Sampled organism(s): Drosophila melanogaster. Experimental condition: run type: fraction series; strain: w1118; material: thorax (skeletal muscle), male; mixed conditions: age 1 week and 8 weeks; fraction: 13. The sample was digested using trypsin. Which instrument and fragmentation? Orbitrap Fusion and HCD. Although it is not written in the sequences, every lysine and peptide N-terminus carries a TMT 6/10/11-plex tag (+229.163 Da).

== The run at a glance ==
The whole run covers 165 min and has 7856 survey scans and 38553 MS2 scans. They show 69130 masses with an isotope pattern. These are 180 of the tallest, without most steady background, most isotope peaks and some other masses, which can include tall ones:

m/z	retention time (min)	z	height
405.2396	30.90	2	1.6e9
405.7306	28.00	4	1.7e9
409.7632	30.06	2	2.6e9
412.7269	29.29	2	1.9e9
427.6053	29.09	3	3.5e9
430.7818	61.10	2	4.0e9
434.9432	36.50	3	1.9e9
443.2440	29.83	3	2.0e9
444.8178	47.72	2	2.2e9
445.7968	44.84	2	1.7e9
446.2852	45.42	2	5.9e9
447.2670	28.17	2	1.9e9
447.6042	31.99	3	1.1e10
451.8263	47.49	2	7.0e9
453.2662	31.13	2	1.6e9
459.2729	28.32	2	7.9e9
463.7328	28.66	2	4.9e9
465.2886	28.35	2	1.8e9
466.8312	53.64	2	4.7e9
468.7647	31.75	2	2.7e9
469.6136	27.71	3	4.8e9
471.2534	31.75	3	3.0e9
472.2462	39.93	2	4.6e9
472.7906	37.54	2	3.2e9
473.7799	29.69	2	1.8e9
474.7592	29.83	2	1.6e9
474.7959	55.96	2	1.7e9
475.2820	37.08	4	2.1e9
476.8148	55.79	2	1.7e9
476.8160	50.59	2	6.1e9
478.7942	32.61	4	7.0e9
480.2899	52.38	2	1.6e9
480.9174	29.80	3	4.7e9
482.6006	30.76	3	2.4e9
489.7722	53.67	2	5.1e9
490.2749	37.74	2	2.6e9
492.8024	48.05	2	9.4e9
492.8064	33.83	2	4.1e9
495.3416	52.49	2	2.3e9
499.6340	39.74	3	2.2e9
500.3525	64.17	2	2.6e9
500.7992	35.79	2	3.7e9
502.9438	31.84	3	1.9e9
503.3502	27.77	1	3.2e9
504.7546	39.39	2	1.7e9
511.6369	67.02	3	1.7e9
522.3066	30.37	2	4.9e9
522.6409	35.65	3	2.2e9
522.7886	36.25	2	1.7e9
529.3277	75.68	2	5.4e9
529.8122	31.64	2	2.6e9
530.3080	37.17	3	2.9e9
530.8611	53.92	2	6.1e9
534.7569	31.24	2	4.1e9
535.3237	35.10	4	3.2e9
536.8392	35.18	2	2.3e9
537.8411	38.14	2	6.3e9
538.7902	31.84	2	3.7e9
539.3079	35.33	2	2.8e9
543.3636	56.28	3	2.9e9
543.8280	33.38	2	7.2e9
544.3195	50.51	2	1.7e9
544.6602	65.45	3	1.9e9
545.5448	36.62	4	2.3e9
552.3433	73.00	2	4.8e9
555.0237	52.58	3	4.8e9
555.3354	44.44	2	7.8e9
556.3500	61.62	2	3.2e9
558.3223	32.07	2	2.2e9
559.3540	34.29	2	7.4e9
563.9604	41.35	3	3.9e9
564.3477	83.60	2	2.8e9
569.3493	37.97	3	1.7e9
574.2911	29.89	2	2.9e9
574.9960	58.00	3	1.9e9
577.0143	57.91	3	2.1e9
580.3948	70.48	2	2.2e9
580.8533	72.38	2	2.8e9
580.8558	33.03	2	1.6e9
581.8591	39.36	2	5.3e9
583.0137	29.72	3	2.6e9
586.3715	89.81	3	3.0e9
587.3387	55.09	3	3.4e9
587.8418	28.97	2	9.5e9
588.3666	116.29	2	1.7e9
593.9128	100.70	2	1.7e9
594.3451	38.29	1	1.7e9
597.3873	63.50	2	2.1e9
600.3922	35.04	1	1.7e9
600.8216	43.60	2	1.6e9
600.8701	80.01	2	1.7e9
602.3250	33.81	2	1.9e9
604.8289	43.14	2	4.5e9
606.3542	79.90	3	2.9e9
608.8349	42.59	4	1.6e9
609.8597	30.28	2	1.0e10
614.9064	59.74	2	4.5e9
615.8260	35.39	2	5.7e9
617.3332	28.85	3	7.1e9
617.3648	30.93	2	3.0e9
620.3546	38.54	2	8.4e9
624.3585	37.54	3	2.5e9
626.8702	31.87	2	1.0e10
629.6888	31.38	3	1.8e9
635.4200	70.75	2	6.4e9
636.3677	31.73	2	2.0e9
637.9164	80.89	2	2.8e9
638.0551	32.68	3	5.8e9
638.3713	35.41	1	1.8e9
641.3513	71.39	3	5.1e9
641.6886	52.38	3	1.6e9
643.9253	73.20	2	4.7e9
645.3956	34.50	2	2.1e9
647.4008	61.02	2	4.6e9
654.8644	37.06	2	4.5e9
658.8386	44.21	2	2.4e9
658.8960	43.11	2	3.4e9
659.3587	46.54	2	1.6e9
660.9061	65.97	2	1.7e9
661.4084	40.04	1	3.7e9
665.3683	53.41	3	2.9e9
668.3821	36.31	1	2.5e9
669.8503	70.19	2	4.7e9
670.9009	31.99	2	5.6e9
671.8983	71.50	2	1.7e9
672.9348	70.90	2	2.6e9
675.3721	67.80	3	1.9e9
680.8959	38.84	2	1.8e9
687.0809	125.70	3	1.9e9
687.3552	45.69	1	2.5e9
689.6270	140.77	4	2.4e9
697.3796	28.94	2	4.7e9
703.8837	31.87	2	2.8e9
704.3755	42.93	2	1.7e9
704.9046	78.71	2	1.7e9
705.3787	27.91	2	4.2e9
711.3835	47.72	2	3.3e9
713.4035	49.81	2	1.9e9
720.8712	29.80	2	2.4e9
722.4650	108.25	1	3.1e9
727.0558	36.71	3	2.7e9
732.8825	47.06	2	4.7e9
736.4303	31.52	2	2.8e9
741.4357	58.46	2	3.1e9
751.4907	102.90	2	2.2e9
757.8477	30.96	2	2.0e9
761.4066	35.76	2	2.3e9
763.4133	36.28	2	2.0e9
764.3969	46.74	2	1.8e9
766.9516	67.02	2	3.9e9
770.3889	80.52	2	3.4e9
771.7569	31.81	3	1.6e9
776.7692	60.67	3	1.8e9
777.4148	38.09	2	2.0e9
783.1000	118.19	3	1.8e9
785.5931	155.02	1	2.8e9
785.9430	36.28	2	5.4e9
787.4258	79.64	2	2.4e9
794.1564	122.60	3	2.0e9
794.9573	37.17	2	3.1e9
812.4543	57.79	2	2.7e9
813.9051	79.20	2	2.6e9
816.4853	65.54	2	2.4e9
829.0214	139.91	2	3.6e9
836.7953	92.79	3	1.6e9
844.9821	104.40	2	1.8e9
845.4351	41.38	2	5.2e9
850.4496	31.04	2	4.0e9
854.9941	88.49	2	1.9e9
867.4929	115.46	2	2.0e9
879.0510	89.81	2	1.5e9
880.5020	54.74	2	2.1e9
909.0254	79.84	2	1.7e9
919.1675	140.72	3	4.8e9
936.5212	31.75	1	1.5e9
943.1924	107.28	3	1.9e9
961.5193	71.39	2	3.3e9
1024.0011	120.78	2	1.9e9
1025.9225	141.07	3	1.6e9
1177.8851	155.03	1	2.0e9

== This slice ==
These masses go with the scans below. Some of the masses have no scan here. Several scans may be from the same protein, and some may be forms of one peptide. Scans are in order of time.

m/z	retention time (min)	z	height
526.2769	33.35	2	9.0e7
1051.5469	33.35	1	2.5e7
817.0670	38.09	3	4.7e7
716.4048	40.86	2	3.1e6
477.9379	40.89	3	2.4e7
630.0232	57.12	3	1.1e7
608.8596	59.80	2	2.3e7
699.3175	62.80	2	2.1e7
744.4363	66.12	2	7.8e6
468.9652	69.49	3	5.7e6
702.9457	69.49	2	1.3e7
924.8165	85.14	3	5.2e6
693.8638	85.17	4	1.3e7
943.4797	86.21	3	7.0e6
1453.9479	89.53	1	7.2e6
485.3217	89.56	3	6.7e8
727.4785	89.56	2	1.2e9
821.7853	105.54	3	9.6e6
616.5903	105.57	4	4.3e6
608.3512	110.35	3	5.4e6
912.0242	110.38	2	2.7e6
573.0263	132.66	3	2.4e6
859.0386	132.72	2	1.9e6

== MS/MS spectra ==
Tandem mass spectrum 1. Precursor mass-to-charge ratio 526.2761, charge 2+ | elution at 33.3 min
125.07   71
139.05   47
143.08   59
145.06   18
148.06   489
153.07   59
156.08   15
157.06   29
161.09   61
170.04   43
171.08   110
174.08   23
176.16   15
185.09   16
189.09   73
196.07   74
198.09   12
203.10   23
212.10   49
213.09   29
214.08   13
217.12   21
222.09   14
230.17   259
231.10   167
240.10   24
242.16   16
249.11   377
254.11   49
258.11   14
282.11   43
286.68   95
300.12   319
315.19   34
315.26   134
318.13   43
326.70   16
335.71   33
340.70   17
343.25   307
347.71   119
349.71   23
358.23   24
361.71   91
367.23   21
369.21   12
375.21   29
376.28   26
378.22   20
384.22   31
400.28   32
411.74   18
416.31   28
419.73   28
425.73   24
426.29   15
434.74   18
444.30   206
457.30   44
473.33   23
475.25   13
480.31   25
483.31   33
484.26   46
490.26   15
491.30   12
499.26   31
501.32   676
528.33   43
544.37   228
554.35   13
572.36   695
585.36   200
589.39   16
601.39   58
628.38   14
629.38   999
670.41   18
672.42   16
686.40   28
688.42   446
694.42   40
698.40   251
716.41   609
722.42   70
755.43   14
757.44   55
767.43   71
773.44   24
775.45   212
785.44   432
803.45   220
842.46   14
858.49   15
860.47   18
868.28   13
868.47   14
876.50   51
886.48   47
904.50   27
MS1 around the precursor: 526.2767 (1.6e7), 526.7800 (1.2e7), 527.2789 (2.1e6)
Candidates, best first:
1. LTGAGSSTE (prob. 99%)
From: GEO09602p1 (BcDNA:RH34302, Q9VDL5)
Peak labels:
629.38,b5
572.36,b4
501.32,b3
716.41,b6
148.06,y1
688.42,a6
785.44,b7-H2O
249.11,y2
343.25,b1
230.17,tag ion
698.40,b6-H2O
544.37,a4
803.45,b7
775.45,a7
444.30,b2
231.10,y2-H2O
315.26,a1
171.08,internal ST-H2O
189.09,internal ST
161.09,internal ST-CO
601.39,a5
876.50,a8
886.48,b8-H2O
318.13,y3-H2O
483.31,b3-H2O
416.31,a2
904.50,b8
473.33,a3
145.06,internal GS
426.29,b2-H2O
554.35,b4-H2O

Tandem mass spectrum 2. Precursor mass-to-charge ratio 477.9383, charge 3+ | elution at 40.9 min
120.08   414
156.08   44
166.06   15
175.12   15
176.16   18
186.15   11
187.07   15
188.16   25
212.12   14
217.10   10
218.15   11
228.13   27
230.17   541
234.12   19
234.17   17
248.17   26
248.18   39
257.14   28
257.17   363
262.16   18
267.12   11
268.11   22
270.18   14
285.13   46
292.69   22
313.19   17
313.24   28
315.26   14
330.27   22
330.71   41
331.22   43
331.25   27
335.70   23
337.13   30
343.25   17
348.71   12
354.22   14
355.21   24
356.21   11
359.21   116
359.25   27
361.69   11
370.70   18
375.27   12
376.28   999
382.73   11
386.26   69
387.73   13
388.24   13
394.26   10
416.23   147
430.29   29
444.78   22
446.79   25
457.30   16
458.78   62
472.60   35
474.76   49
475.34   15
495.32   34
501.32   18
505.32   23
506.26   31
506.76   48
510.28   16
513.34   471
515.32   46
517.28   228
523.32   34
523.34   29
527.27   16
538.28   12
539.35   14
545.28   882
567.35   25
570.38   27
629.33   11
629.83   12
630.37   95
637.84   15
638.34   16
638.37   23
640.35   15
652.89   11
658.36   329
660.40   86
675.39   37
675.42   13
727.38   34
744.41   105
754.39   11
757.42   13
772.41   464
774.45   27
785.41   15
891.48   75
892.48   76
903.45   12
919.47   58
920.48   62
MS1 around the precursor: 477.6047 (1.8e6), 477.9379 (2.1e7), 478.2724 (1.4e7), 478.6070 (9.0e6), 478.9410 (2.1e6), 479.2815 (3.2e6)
Candidates, best first:
1. EGELNFHK (prob. 99%)
From: G protein-coupled receptor kinase 1 (Gprk1, P32865)
Peak labels:
376.28,y1
545.28,b3
230.17,tag ion
513.34,y2
772.41,b5
120.08,imm. F
257.17,y2++
658.36,b4
517.28,a3
416.23,b2
359.21,b1
744.41,a5
630.37,a4
660.40,y3
892.48,a6 isotope
891.48,a6
920.48,b6 isotope
919.47,b6
285.13,internal FH
331.22,a1
330.71,y3++
495.32,y2-H2O
257.14,internal FH-CO
228.13,internal LN
774.45,y4
359.25,y1-NH3
527.27,b3-H2O
187.07,internal GE
640.35,b4-H2O
757.42,y4-NH3
387.73,y4++
388.24,a2
754.39,b5-H2O

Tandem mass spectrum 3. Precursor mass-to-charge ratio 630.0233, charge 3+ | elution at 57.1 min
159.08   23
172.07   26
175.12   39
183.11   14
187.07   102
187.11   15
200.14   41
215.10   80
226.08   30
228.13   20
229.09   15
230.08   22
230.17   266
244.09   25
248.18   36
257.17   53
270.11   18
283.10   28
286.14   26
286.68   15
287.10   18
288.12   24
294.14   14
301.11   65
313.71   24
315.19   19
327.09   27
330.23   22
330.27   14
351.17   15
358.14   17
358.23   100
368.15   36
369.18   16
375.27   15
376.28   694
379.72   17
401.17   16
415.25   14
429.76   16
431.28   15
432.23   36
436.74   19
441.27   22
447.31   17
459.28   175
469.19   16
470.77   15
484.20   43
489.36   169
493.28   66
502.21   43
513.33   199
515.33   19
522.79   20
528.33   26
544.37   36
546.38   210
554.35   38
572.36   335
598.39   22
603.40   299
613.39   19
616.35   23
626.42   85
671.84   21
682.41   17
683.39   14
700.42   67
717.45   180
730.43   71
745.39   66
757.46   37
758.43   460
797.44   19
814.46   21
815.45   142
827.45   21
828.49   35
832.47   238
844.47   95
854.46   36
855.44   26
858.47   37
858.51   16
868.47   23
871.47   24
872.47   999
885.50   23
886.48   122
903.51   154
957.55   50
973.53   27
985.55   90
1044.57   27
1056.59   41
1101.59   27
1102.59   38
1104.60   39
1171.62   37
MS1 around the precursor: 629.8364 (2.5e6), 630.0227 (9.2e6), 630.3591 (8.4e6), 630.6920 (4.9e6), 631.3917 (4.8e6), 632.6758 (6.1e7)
Candidates, best first:
1. QTLGENIADNGGLK (prob. 99%)
From: Neprilysin-3 (Nep3, Q9W5Y0)
Peak labels:
872.47,b6
376.28,y1
758.43,b5
572.36,b3
603.40,y4
230.17,tag ion
832.47,y6
546.38,y3
717.45,y5
459.28,b2
489.36,y2
903.51,y7
815.45,y6-NH3
886.48,y7-NH3
187.07,internal GE
358.23,b1
844.47,a6
985.55,b7
730.43,a5
700.42,y5-NH3
301.11,internal GEN
957.55,a7
200.14,internal NI-CO
1056.59,b8
554.35,b3-H2O
1171.62,b9
854.46,b6-H2O
544.37,a3
226.08,internal EN-H2O
283.10,internal GEN-H2O
172.07,internal NG
855.44,b6-NH3
244.09,internal EN
885.50,y7-H2O
159.08,internal GE-CO
330.23,a1
230.08,internal DN
441.27,b2-H2O
814.46,y6-H2O
228.13,internal NI
287.10,internal DNG
358.14,internal ADNG
229.09,internal NGG
431.28,a2

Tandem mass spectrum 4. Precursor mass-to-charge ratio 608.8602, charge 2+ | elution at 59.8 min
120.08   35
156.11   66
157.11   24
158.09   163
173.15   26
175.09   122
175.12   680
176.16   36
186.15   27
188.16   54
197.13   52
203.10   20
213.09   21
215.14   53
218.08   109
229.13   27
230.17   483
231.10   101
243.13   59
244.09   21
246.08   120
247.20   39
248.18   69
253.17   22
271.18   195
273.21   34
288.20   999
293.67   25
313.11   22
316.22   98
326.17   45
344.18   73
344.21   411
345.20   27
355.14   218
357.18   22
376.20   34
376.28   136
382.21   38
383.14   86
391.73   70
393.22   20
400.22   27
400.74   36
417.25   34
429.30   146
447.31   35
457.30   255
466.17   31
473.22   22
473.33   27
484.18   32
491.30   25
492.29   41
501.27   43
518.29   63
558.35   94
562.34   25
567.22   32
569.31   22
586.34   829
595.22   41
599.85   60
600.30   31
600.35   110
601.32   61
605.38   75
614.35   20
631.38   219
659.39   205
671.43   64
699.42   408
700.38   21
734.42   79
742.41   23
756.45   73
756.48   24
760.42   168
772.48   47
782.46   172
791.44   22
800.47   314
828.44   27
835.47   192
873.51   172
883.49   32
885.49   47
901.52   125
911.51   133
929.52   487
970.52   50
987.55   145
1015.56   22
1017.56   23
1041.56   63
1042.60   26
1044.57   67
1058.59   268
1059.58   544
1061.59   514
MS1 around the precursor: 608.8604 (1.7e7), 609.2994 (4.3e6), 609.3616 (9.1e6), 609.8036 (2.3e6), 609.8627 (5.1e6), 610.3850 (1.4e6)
Candidates, best first:
1. NIEITELR (prob. 99%)
From: Protein lava lamp (lva, Q8MSS1)
Peak labels:
288.20,y2
586.34,b3
175.12,y1
929.52,b6
230.17,tag ion
344.21,b1
699.42,b4
800.47,b5
457.30,b2
631.38,y5
271.18,y2-NH3
782.46,b5-H2O
873.51,y7
760.42,y6
158.09,y1-NH3
429.30,a2
911.51,b6-H2O
901.52,a6
600.35,precursor-NH3++
231.10,internal TE
316.22,a1
558.35,a3
344.18,internal EIT
671.43,a4
518.29,y4
599.85,precursor-H2O++
243.13,internal IE
215.14,internal IT
197.13,internal IT-H2O
772.48,a5
326.17,internal EIT-H2O
501.27,y4-NH3
417.25,y3
400.22,y3-NH3
1042.60,b7
157.11,y1-H2O
742.41,y6-H2O
473.22,internal EITE
569.31,b3-NH3
213.09,internal TE-H2O
614.35,y5-NH3
203.10,internal TE-CO

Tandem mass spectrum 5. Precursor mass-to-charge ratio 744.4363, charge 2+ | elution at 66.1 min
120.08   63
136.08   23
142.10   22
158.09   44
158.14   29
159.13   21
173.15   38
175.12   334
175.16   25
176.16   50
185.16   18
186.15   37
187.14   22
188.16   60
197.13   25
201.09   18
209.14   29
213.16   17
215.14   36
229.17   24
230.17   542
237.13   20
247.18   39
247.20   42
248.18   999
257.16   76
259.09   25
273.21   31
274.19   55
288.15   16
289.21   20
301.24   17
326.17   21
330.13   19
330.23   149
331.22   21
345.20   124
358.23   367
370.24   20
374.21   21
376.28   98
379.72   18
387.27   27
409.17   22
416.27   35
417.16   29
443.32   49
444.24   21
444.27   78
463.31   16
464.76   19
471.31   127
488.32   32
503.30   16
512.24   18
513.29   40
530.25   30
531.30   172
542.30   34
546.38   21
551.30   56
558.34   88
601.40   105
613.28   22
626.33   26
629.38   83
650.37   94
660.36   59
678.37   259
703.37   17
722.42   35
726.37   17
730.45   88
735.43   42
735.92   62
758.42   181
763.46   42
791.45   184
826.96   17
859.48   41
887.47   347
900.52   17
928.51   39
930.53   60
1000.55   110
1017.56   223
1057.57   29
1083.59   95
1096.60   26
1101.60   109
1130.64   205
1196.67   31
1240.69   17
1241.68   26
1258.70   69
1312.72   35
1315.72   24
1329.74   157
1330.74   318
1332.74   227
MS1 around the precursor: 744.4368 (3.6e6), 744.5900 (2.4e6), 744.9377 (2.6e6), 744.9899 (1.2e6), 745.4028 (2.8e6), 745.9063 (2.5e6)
Candidates, best first:
1. QISAEEITIVR (prob. 99%)
From: Enhancer of mRNA-decapping protein 3 (Edc3, Q9VVI2)
Peak labels:
230.17,tag ion
358.23,b1
887.47,b6
175.12,y1
1017.56,y9
1130.64,y10
758.42,b5
330.23,a1
471.31,b2
1000.55,b7
1101.60,b8
601.40,y5
1083.59,b8-H2O
730.45,y6
558.34,b3
629.38,b4
257.16,y2-NH3
735.92,precursor-NH3++
930.53,y8
274.19,y2
443.32,a2
158.09,y1-NH3
735.43,precursor-H2O++
859.48,a6
488.32,y4
1196.67,b9-H2O
417.16,internal SAEE
387.27,y3
370.24,y3-NH3
330.13,internal AEE

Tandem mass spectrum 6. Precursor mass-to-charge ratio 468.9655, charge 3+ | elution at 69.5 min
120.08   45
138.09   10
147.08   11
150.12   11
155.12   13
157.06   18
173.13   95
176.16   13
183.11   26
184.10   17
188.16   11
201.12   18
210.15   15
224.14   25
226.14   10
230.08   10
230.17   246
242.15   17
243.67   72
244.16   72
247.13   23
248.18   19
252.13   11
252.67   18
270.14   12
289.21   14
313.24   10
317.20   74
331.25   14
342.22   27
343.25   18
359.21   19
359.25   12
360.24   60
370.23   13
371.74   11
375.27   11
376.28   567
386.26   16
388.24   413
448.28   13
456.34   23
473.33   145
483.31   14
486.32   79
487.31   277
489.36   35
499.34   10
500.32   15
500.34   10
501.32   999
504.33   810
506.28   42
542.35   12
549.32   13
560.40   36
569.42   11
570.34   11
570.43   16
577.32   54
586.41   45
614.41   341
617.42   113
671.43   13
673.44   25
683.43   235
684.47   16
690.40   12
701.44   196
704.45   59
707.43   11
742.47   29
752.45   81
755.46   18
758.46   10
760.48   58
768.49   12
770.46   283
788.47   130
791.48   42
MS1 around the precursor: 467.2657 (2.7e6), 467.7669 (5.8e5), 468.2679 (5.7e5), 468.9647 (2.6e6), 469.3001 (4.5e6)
Candidates, best first:
1. SALLSSIQK (prob. 99%)
From: Verprolin 1, isoform G (Vrp1, A8DYL3)
Peak labels:
501.32,b3
504.33,y2
376.28,y1
388.24,b2
614.41,b4
770.46,b6-H2O
487.31,y2-NH3
230.17,tag ion
683.43,b5-H2O
701.44,b5
473.33,a3
788.47,b6
617.42,y3
173.13,internal LS-CO
486.32,y2-H2O
317.20,b1
244.16,y2-NH3++
360.24,a2
704.45,y4
760.48,a6
586.41,a4
791.48,y5
183.11,internal LS-H2O
673.44,a5
252.67,y2++
201.12,internal LS
242.15,internal IQ
500.32,y7-H2O++
289.21,a1
483.31,b3-H2O
370.23,b2-H2O
359.25,y1-NH3

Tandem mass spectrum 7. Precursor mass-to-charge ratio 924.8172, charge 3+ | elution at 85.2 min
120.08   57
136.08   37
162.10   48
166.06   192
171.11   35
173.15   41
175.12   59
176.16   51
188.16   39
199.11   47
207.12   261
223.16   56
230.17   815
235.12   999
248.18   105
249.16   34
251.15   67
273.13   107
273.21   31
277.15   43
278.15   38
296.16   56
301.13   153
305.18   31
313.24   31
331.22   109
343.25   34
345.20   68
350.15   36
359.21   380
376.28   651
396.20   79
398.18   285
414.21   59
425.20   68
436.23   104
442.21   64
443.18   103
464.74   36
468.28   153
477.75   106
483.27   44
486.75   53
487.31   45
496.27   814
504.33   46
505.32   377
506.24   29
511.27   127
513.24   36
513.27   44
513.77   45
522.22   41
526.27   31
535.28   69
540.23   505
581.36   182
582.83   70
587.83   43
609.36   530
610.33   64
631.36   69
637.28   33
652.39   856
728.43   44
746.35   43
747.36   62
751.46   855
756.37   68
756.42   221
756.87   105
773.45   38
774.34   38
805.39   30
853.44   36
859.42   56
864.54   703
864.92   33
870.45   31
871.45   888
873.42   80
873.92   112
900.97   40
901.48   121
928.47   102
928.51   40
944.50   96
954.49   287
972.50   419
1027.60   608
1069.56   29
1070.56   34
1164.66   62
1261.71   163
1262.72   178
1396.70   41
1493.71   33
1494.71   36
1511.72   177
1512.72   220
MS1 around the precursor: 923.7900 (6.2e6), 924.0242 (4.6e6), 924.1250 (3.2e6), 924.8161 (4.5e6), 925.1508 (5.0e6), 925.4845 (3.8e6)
Candidates, best first:
1. EHIFDTPPTEDPHYIVFEK (prob. 99%)
From: Protein pendolino (peo, Q7K4V4)
Peak labels:
235.12,internal PH
871.45,b5
652.39,y3
751.46,y4
230.17,tag ion
496.27,b2
864.54,y5
376.28,y1
1027.60,y6
609.36,b3
540.23,internal PPTED
972.50,b6
359.21,b1
505.32,y2
954.49,b6-H2O
398.18,internal PHY
207.12,internal PH-CO
756.42,b4
1512.72,b11 isotope
581.36,a3
1262.72,y8 isotope
1511.72,b11
1261.71,y8
468.28,a2
301.13,internal HY
511.27,internal PHYI
873.92,b13++ isotope
331.22,a1
273.13,internal HY-CO
477.75,b6-H2O++
756.87,b11++ isotope
436.23,b5++
443.18,internal PTED
944.50,a6
873.42,b13++
582.83,y7++
535.28,b7++
631.36,y8++
425.20,internal PPTE
756.37,b11++
251.15,internal HI
610.33,internal PHYIV
747.36,b11-H2O++
1164.66,y7
414.21,internal HYI
120.08,imm. F
296.16,internal TPP
223.16,internal HI-CO
486.75,b6++
199.11,internal TP
487.31,y2-H2O
728.43,a4
277.15,internal YI
1396.70,b10
900.97,y13++
278.15,internal TPP-H2O
136.08,imm. Y
853.44,b5-H2O
513.24,internal HIFD
1494.71,b11-H2O isotope
350.15,internal DPH
171.11,internal TP-CO
1070.56,b7 isotope
249.16,internal YI-CO
1493.71,b11-H2O
637.28,internal PPTEDP
526.27,b7-H2O++
305.18,b3++
1069.56,b7

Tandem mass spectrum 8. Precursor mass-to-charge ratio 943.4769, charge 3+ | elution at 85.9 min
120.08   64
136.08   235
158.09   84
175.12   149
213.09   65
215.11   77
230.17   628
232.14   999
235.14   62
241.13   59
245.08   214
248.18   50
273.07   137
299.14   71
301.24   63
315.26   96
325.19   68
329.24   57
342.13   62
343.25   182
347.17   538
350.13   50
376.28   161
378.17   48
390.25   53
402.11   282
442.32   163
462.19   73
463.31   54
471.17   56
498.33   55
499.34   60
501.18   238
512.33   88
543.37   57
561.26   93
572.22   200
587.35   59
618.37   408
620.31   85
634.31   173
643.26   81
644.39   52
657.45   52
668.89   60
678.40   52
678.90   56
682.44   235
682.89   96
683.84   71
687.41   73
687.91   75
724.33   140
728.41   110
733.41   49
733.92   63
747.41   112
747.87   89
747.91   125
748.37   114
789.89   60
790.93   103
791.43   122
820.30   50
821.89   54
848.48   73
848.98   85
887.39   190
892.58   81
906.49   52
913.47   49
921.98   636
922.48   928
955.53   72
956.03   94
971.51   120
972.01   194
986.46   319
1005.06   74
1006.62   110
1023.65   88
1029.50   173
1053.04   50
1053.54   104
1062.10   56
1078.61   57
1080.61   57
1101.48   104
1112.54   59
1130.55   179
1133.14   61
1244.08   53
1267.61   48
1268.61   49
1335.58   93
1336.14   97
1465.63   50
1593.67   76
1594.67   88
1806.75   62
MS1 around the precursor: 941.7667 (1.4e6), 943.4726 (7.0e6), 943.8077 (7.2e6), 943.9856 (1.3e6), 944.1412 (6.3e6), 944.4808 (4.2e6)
Candidates, best first:
1. LVTRPLNPDEESFDVYYVDDGR (prob. 90%)
From: Tapas, isoform B (tapas, Q0E910)
Peak labels:
232.14,y2
922.48,b14++ isotope
921.98,b14++
230.17,tag ion
347.17,y3
618.37,b9++
986.46,y8
136.08,imm. Y
682.44,b4-NH3
245.08,internal DE
972.01,b15++ isotope
887.39,y7
343.25,b1
442.32,b2
175.12,y1
724.33,y6
747.91,b11++ isotope
791.43,b12++ isotope
971.51,b15++
747.41,b11++
1006.62,b7-NH3
1053.54,b16++ isotope
1101.48,y9
790.93,b12++
682.89,b10++
315.26,a1
561.26,y5
1335.58,y11
512.33,b7++
1023.65,b7
1594.67,y13 isotope
158.09,y1-NH3
892.58,b6-NH3
215.11,y2-NH3
1593.67,y13
462.19,y4
325.19,internal PLN
213.09,internal PD
120.08,imm. F
342.13,internal PDE
543.37,b3
471.17,internal PDEE
390.25,b5-NH3++
350.13,internal SFD
1053.04,b16++
378.17,internal DVY

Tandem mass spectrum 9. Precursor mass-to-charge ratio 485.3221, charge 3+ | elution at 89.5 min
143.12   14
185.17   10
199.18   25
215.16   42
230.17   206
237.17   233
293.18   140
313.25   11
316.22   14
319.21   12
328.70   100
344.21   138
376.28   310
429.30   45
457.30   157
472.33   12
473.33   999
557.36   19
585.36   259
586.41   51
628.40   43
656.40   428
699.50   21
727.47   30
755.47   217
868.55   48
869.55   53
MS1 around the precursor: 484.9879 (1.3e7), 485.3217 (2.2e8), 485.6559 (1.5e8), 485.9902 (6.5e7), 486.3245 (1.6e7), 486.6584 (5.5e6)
Candidates, best first:
1. NALQVLIPK (prob. 98%)
From: Exosome complex exonuclease RRP44 (Dis3-RA, I1WYH0)
Peak labels:
473.33,y2
656.40,b4
376.28,y1
237.17,y2++
755.47,b5
230.17,tag ion
344.21,b1
869.55,b6 isotope
586.41,y3
868.55,b6
628.40,a4
727.47,a5
699.50,y4
316.22,a1

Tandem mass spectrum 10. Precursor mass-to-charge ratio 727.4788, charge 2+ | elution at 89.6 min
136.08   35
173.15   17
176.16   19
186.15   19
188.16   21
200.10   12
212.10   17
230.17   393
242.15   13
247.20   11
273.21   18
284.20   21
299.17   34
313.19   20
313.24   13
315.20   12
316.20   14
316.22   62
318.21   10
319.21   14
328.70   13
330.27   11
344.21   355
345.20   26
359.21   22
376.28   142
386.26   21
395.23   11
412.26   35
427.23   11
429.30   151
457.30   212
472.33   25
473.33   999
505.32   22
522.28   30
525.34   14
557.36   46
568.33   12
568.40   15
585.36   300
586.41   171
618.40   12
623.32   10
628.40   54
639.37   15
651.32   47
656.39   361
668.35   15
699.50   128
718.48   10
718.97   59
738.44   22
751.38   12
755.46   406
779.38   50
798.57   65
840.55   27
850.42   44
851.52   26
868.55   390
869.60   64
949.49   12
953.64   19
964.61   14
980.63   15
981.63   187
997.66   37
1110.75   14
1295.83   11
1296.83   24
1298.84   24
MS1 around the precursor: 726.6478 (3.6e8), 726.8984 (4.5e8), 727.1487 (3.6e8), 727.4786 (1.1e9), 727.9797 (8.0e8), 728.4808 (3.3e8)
Candidates, best first:
1. NLAQVLIPK (prob. 65%)
2. NALQVLIPK (prob. 5%)
3. something unlisted (prob. 30%)
Peak labels for the first candidate:
473.33,y2
755.46,b5
230.17,tag ion
868.55,b6
656.39,b4
344.21,b1
457.30,b2
981.63,b7
586.41,y3
429.30,a2
376.28,y1
699.50,y4
798.57,y5
316.22,a1
718.97,precursor-NH3++
628.40,a4
997.66,y7
412.26,internal LAQV
299.17,internal AQV
840.55,a6
851.52,b6-NH3
738.44,b5-NH3
313.19,internal LAQ
953.64,a7
980.63,y7-NH3
568.40,y3-H2O
639.37,b4-NH3
964.61,b7-NH3
1110.75,y8
200.10,internal AQ
718.48,precursor-H2O++

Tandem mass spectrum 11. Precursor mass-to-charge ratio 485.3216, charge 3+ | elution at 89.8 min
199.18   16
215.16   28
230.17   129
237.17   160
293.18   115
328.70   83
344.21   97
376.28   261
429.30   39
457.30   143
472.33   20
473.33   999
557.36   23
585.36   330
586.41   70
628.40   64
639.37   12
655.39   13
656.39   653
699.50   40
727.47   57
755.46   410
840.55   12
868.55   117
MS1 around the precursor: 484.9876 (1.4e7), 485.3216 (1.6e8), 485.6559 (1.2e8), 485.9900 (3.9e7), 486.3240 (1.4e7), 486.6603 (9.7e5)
Same precursor as scan 9 and at about the same time. Shared peaks include that scan's b4, b5, b6, y1, y2, y2++, y3 and y4.
Candidates, best first:
1. NALQVLIPK (prob. 95%)
From: Exosome complex exonuclease RRP44 (Dis3-RA, I1WYH0)
Peak labels:
473.33,y2
656.39,b4
755.46,b5
376.28,y1
237.17,y2++
230.17,tag ion
868.55,b6
344.21,b1
586.41,y3
628.40,a4
727.47,a5
699.50,y4
639.37,b4-NH3
840.55,a6

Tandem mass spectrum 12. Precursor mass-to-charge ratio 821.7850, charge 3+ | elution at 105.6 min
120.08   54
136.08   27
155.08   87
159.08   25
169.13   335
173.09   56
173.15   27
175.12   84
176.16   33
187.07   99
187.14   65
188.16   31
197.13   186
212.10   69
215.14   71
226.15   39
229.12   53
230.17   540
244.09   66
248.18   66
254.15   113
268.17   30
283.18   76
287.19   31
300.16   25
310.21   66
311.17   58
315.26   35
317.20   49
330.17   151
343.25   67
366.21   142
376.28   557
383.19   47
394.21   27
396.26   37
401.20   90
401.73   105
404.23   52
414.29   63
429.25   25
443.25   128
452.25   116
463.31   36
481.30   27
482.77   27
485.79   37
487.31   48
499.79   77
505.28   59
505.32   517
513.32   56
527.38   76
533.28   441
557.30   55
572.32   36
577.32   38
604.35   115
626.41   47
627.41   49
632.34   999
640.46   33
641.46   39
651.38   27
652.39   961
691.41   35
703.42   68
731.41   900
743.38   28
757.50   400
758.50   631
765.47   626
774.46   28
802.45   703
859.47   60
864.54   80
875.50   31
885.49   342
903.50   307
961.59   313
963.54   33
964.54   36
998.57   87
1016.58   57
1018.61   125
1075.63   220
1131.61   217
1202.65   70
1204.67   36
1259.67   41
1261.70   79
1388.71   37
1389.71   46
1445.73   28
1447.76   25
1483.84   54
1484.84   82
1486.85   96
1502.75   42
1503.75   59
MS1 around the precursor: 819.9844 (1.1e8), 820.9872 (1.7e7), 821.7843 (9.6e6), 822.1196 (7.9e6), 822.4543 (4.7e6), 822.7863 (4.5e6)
Candidates, best first:
1. SSEVVATLDAGEGGPVLFEK (prob. 99%)
From: Protein lava lamp (lva, Q8MSS1)
Peak labels:
632.34,b4
652.39,y3
731.41,b5
802.45,b6
765.47,y4
376.28,y1
230.17,tag ion
505.32,y2
533.28,b3
885.49,b7-H2O
169.13,internal PV-CO
961.59,y6
903.50,b7
1075.63,y8
1131.61,b9
197.13,internal PV
330.17,internal TLD
1018.61,y7
604.35,a4
254.15,internal GPV
187.07,internal DA
401.20,internal ATLD
155.08,internal GP
998.57,b8-H2O
864.54,y5
1261.70,y10
215.14,internal TL
1202.65,b10
212.10,internal GGP
703.42,a5
310.21,internal PVL
244.09,internal DAG
187.14,internal TL-CO
505.28,a3
1503.75,b14 isotope
311.17,internal GGPV
1016.58,b8
173.09,internal AT
120.08,imm. F
229.12,internal EV
404.23,b2
317.20,b1
487.31,y2-H2O
1389.71,b12 isotope
1502.75,b14
1259.67,b11
1388.71,b12
1204.67,y9
875.50,a7
1445.73,b13
774.46,a6
481.30,y6++
1447.76,y12
300.16,internal LDA
159.08,internal DA-CO

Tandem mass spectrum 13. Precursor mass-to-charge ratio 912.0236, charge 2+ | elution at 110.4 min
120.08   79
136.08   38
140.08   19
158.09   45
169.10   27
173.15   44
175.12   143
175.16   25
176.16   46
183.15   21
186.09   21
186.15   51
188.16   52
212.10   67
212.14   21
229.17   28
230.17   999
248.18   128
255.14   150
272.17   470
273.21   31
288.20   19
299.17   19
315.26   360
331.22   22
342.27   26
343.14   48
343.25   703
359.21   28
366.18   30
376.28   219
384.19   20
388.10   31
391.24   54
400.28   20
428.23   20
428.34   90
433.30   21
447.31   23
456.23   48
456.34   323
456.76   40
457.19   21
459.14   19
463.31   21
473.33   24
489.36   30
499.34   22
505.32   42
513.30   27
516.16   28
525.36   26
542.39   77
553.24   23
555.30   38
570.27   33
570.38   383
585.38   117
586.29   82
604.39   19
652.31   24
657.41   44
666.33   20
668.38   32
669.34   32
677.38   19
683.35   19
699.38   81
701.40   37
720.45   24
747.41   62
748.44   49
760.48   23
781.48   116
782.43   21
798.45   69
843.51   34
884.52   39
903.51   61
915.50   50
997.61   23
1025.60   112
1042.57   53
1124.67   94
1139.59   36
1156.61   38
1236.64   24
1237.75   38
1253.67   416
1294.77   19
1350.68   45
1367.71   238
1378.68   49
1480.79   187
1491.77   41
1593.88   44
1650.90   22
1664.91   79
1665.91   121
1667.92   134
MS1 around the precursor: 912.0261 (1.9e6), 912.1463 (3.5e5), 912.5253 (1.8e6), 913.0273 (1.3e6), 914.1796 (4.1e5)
Candidates, best first:
1. LINPNMLVLGQEPR (prob. 99%)
From: 26S proteasome non-ATPase regulatory subunit 14 (Rpn11, Q9V3H2)
Peak labels:
230.17,tag ion
343.25,b1
272.17,y2
1253.67,y11
570.38,b3
315.26,a1
456.34,b2
1367.71,y12
1480.79,y13
255.14,y2-NH3
175.12,y1
781.48,b5
1025.60,b7
1124.67,b8
428.34,a2
586.29,y5
699.38,y6
542.39,a3
798.45,y7
212.10,internal NP
903.51,precursor-NH3++
1042.57,y9
343.14,internal PNM
456.23,internal PNML
158.09,y1-NH3
1350.68,y12-NH3
1156.61,y10
555.30,internal PNMLV
1237.75,b9
1139.59,y10-NH3
668.38,internal PNMLVL
1236.64,y11-NH3
997.61,a7
457.19,internal NPNM
186.09,internal GQ
384.19,y3-NH3
1294.77,b10
299.17,internal LGQ

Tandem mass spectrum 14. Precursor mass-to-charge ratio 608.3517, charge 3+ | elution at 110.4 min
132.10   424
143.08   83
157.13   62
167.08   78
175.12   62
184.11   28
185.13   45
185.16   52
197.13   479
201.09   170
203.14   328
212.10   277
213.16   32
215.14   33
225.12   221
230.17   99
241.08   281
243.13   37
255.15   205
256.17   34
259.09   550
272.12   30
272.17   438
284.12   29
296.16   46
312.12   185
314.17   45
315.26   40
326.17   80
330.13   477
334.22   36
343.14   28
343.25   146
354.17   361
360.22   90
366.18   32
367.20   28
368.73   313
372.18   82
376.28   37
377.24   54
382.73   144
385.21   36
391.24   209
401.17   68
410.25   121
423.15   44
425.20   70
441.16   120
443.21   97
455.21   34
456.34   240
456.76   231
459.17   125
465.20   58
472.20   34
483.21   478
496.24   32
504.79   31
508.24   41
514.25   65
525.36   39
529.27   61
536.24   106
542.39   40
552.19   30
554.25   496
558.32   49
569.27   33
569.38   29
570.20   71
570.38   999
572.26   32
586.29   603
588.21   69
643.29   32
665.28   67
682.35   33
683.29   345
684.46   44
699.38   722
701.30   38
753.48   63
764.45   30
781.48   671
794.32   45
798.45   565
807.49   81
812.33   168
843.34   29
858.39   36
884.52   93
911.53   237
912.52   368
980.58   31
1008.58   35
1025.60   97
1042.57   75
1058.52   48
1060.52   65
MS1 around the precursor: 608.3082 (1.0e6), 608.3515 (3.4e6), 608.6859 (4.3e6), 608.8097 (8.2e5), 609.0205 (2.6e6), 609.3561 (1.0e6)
Same neutral mass as scan 13, at another charge and at about the same time. Shared peaks include scan 13's b5, b7, y1, y2, y5, y6, y7 and y9.
Candidates, best first:
1. LINPNMLVLGQEPR (prob. 99%)
From: 26S proteasome non-ATPase regulatory subunit 14 (Rpn11, Q9V3H2)
Peak labels:
570.38,b3
699.38,y6
781.48,b5
586.29,y5
798.45,y7
272.17,y2
912.52,b6
456.34,b2
911.53,y8
255.15,y2-NH3
343.25,b1
230.17,tag ion
1025.60,b7
884.52,a6
1042.57,y9
753.48,a5
175.12,y1
529.27,y4
542.39,a3
315.26,a1
1008.58,b7-NH3
682.35,y6-NH3
569.27,y5-NH3
764.45,b5-NH3
343.14,internal PNM

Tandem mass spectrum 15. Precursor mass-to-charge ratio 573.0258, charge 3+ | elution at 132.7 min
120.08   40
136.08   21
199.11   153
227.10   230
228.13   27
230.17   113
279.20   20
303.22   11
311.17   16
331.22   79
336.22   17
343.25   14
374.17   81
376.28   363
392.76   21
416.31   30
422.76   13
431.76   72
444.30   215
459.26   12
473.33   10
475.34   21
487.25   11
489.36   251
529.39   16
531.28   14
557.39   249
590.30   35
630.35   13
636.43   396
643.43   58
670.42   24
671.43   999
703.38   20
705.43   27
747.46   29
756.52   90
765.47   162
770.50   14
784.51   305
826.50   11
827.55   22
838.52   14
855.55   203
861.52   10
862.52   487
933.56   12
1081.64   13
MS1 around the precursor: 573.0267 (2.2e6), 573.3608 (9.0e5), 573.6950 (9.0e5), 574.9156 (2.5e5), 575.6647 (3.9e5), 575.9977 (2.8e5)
Candidates, best first:
1. TILNLAPEFLK (prob. 99%)
From: RE13191p (CG13730, Q8SY16)
Peak labels:
671.43,b4
862.52,y5
636.43,y3
376.28,y1
784.51,b5
489.36,y2
557.39,b3
227.10,internal PE
444.30,b2
855.55,b6
765.47,y4
199.11,internal PE-CO
230.17,tag ion
756.52,a5
374.17,internal PEF
331.22,b1
431.76,y5++
643.43,a4
120.08,imm. F
416.31,a2
747.46,y4-H2O
228.13,internal LN
827.55,a6
529.39,a3
838.52,b6-NH3
422.76,y5-H2O++
1081.64,b8
933.56,y6
487.25,internal PEFL
303.22,a1

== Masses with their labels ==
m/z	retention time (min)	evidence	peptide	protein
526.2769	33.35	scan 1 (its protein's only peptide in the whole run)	LTGAGSSTE	GEO09602p1 (Q9VDL5) (rests on one peptide)
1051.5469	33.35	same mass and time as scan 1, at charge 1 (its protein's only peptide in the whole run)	LTGAGSSTE	GEO09602p1 (Q9VDL5) (rests on one peptide)
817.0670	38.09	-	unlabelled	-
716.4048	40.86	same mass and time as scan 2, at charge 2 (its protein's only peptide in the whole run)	EGELNFHK	Gprk1 (rests on one peptide)
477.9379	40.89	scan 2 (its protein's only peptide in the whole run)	EGELNFHK	Gprk1 (rests on one peptide)
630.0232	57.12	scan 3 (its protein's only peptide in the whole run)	QTLGENIADNGGLK	Nep3 (rests on one peptide)
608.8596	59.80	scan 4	NIEITELR	lva
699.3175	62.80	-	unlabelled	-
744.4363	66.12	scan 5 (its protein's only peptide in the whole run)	QISAEEITIVR	Edc3 (rests on one peptide)
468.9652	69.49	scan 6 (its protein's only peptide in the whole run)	SALLSSIQK	Vrp1 (rests on one peptide)
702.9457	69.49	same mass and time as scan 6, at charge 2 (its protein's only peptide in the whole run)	SALLSSIQK	Vrp1 (rests on one peptide)
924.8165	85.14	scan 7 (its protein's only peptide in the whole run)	EHIFDTPPTEDPHYIVFEK	peo (rests on one peptide)
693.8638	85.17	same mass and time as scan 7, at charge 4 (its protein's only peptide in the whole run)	EHIFDTPPTEDPHYIVFEK	peo (rests on one peptide)
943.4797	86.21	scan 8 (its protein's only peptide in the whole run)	LVTRPLNPDEESFDVYYVDDGR	tapas (rests on one peptide)
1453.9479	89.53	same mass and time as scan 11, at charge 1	NALQVLIPK	Dis3-RA
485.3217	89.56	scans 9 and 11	NALQVLIPK	Dis3-RA
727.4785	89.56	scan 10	NLAQVLIPK (uncertain)	-
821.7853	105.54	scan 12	SSEVVATLDAGEGGPVLFEK	lva
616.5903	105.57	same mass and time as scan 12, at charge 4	SSEVVATLDAGEGGPVLFEK	lva
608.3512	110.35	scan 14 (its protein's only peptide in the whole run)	LINPNMLVLGQEPR	Rpn11 (rests on one peptide)
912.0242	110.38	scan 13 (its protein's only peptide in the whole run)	LINPNMLVLGQEPR	Rpn11 (rests on one peptide)
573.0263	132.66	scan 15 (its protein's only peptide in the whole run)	TILNLAPEFLK	RE13191p (Q8SY16) (rests on one peptide)
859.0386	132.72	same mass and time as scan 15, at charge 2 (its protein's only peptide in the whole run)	TILNLAPEFLK	RE13191p (Q8SY16) (rests on one peptide)

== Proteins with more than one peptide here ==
- Scans 4 and 12: 2 peptides of Protein lava lamp (lva, Q8MSS1). These scans cover residues 735-754 and 2416-2423 of its 2779 residues.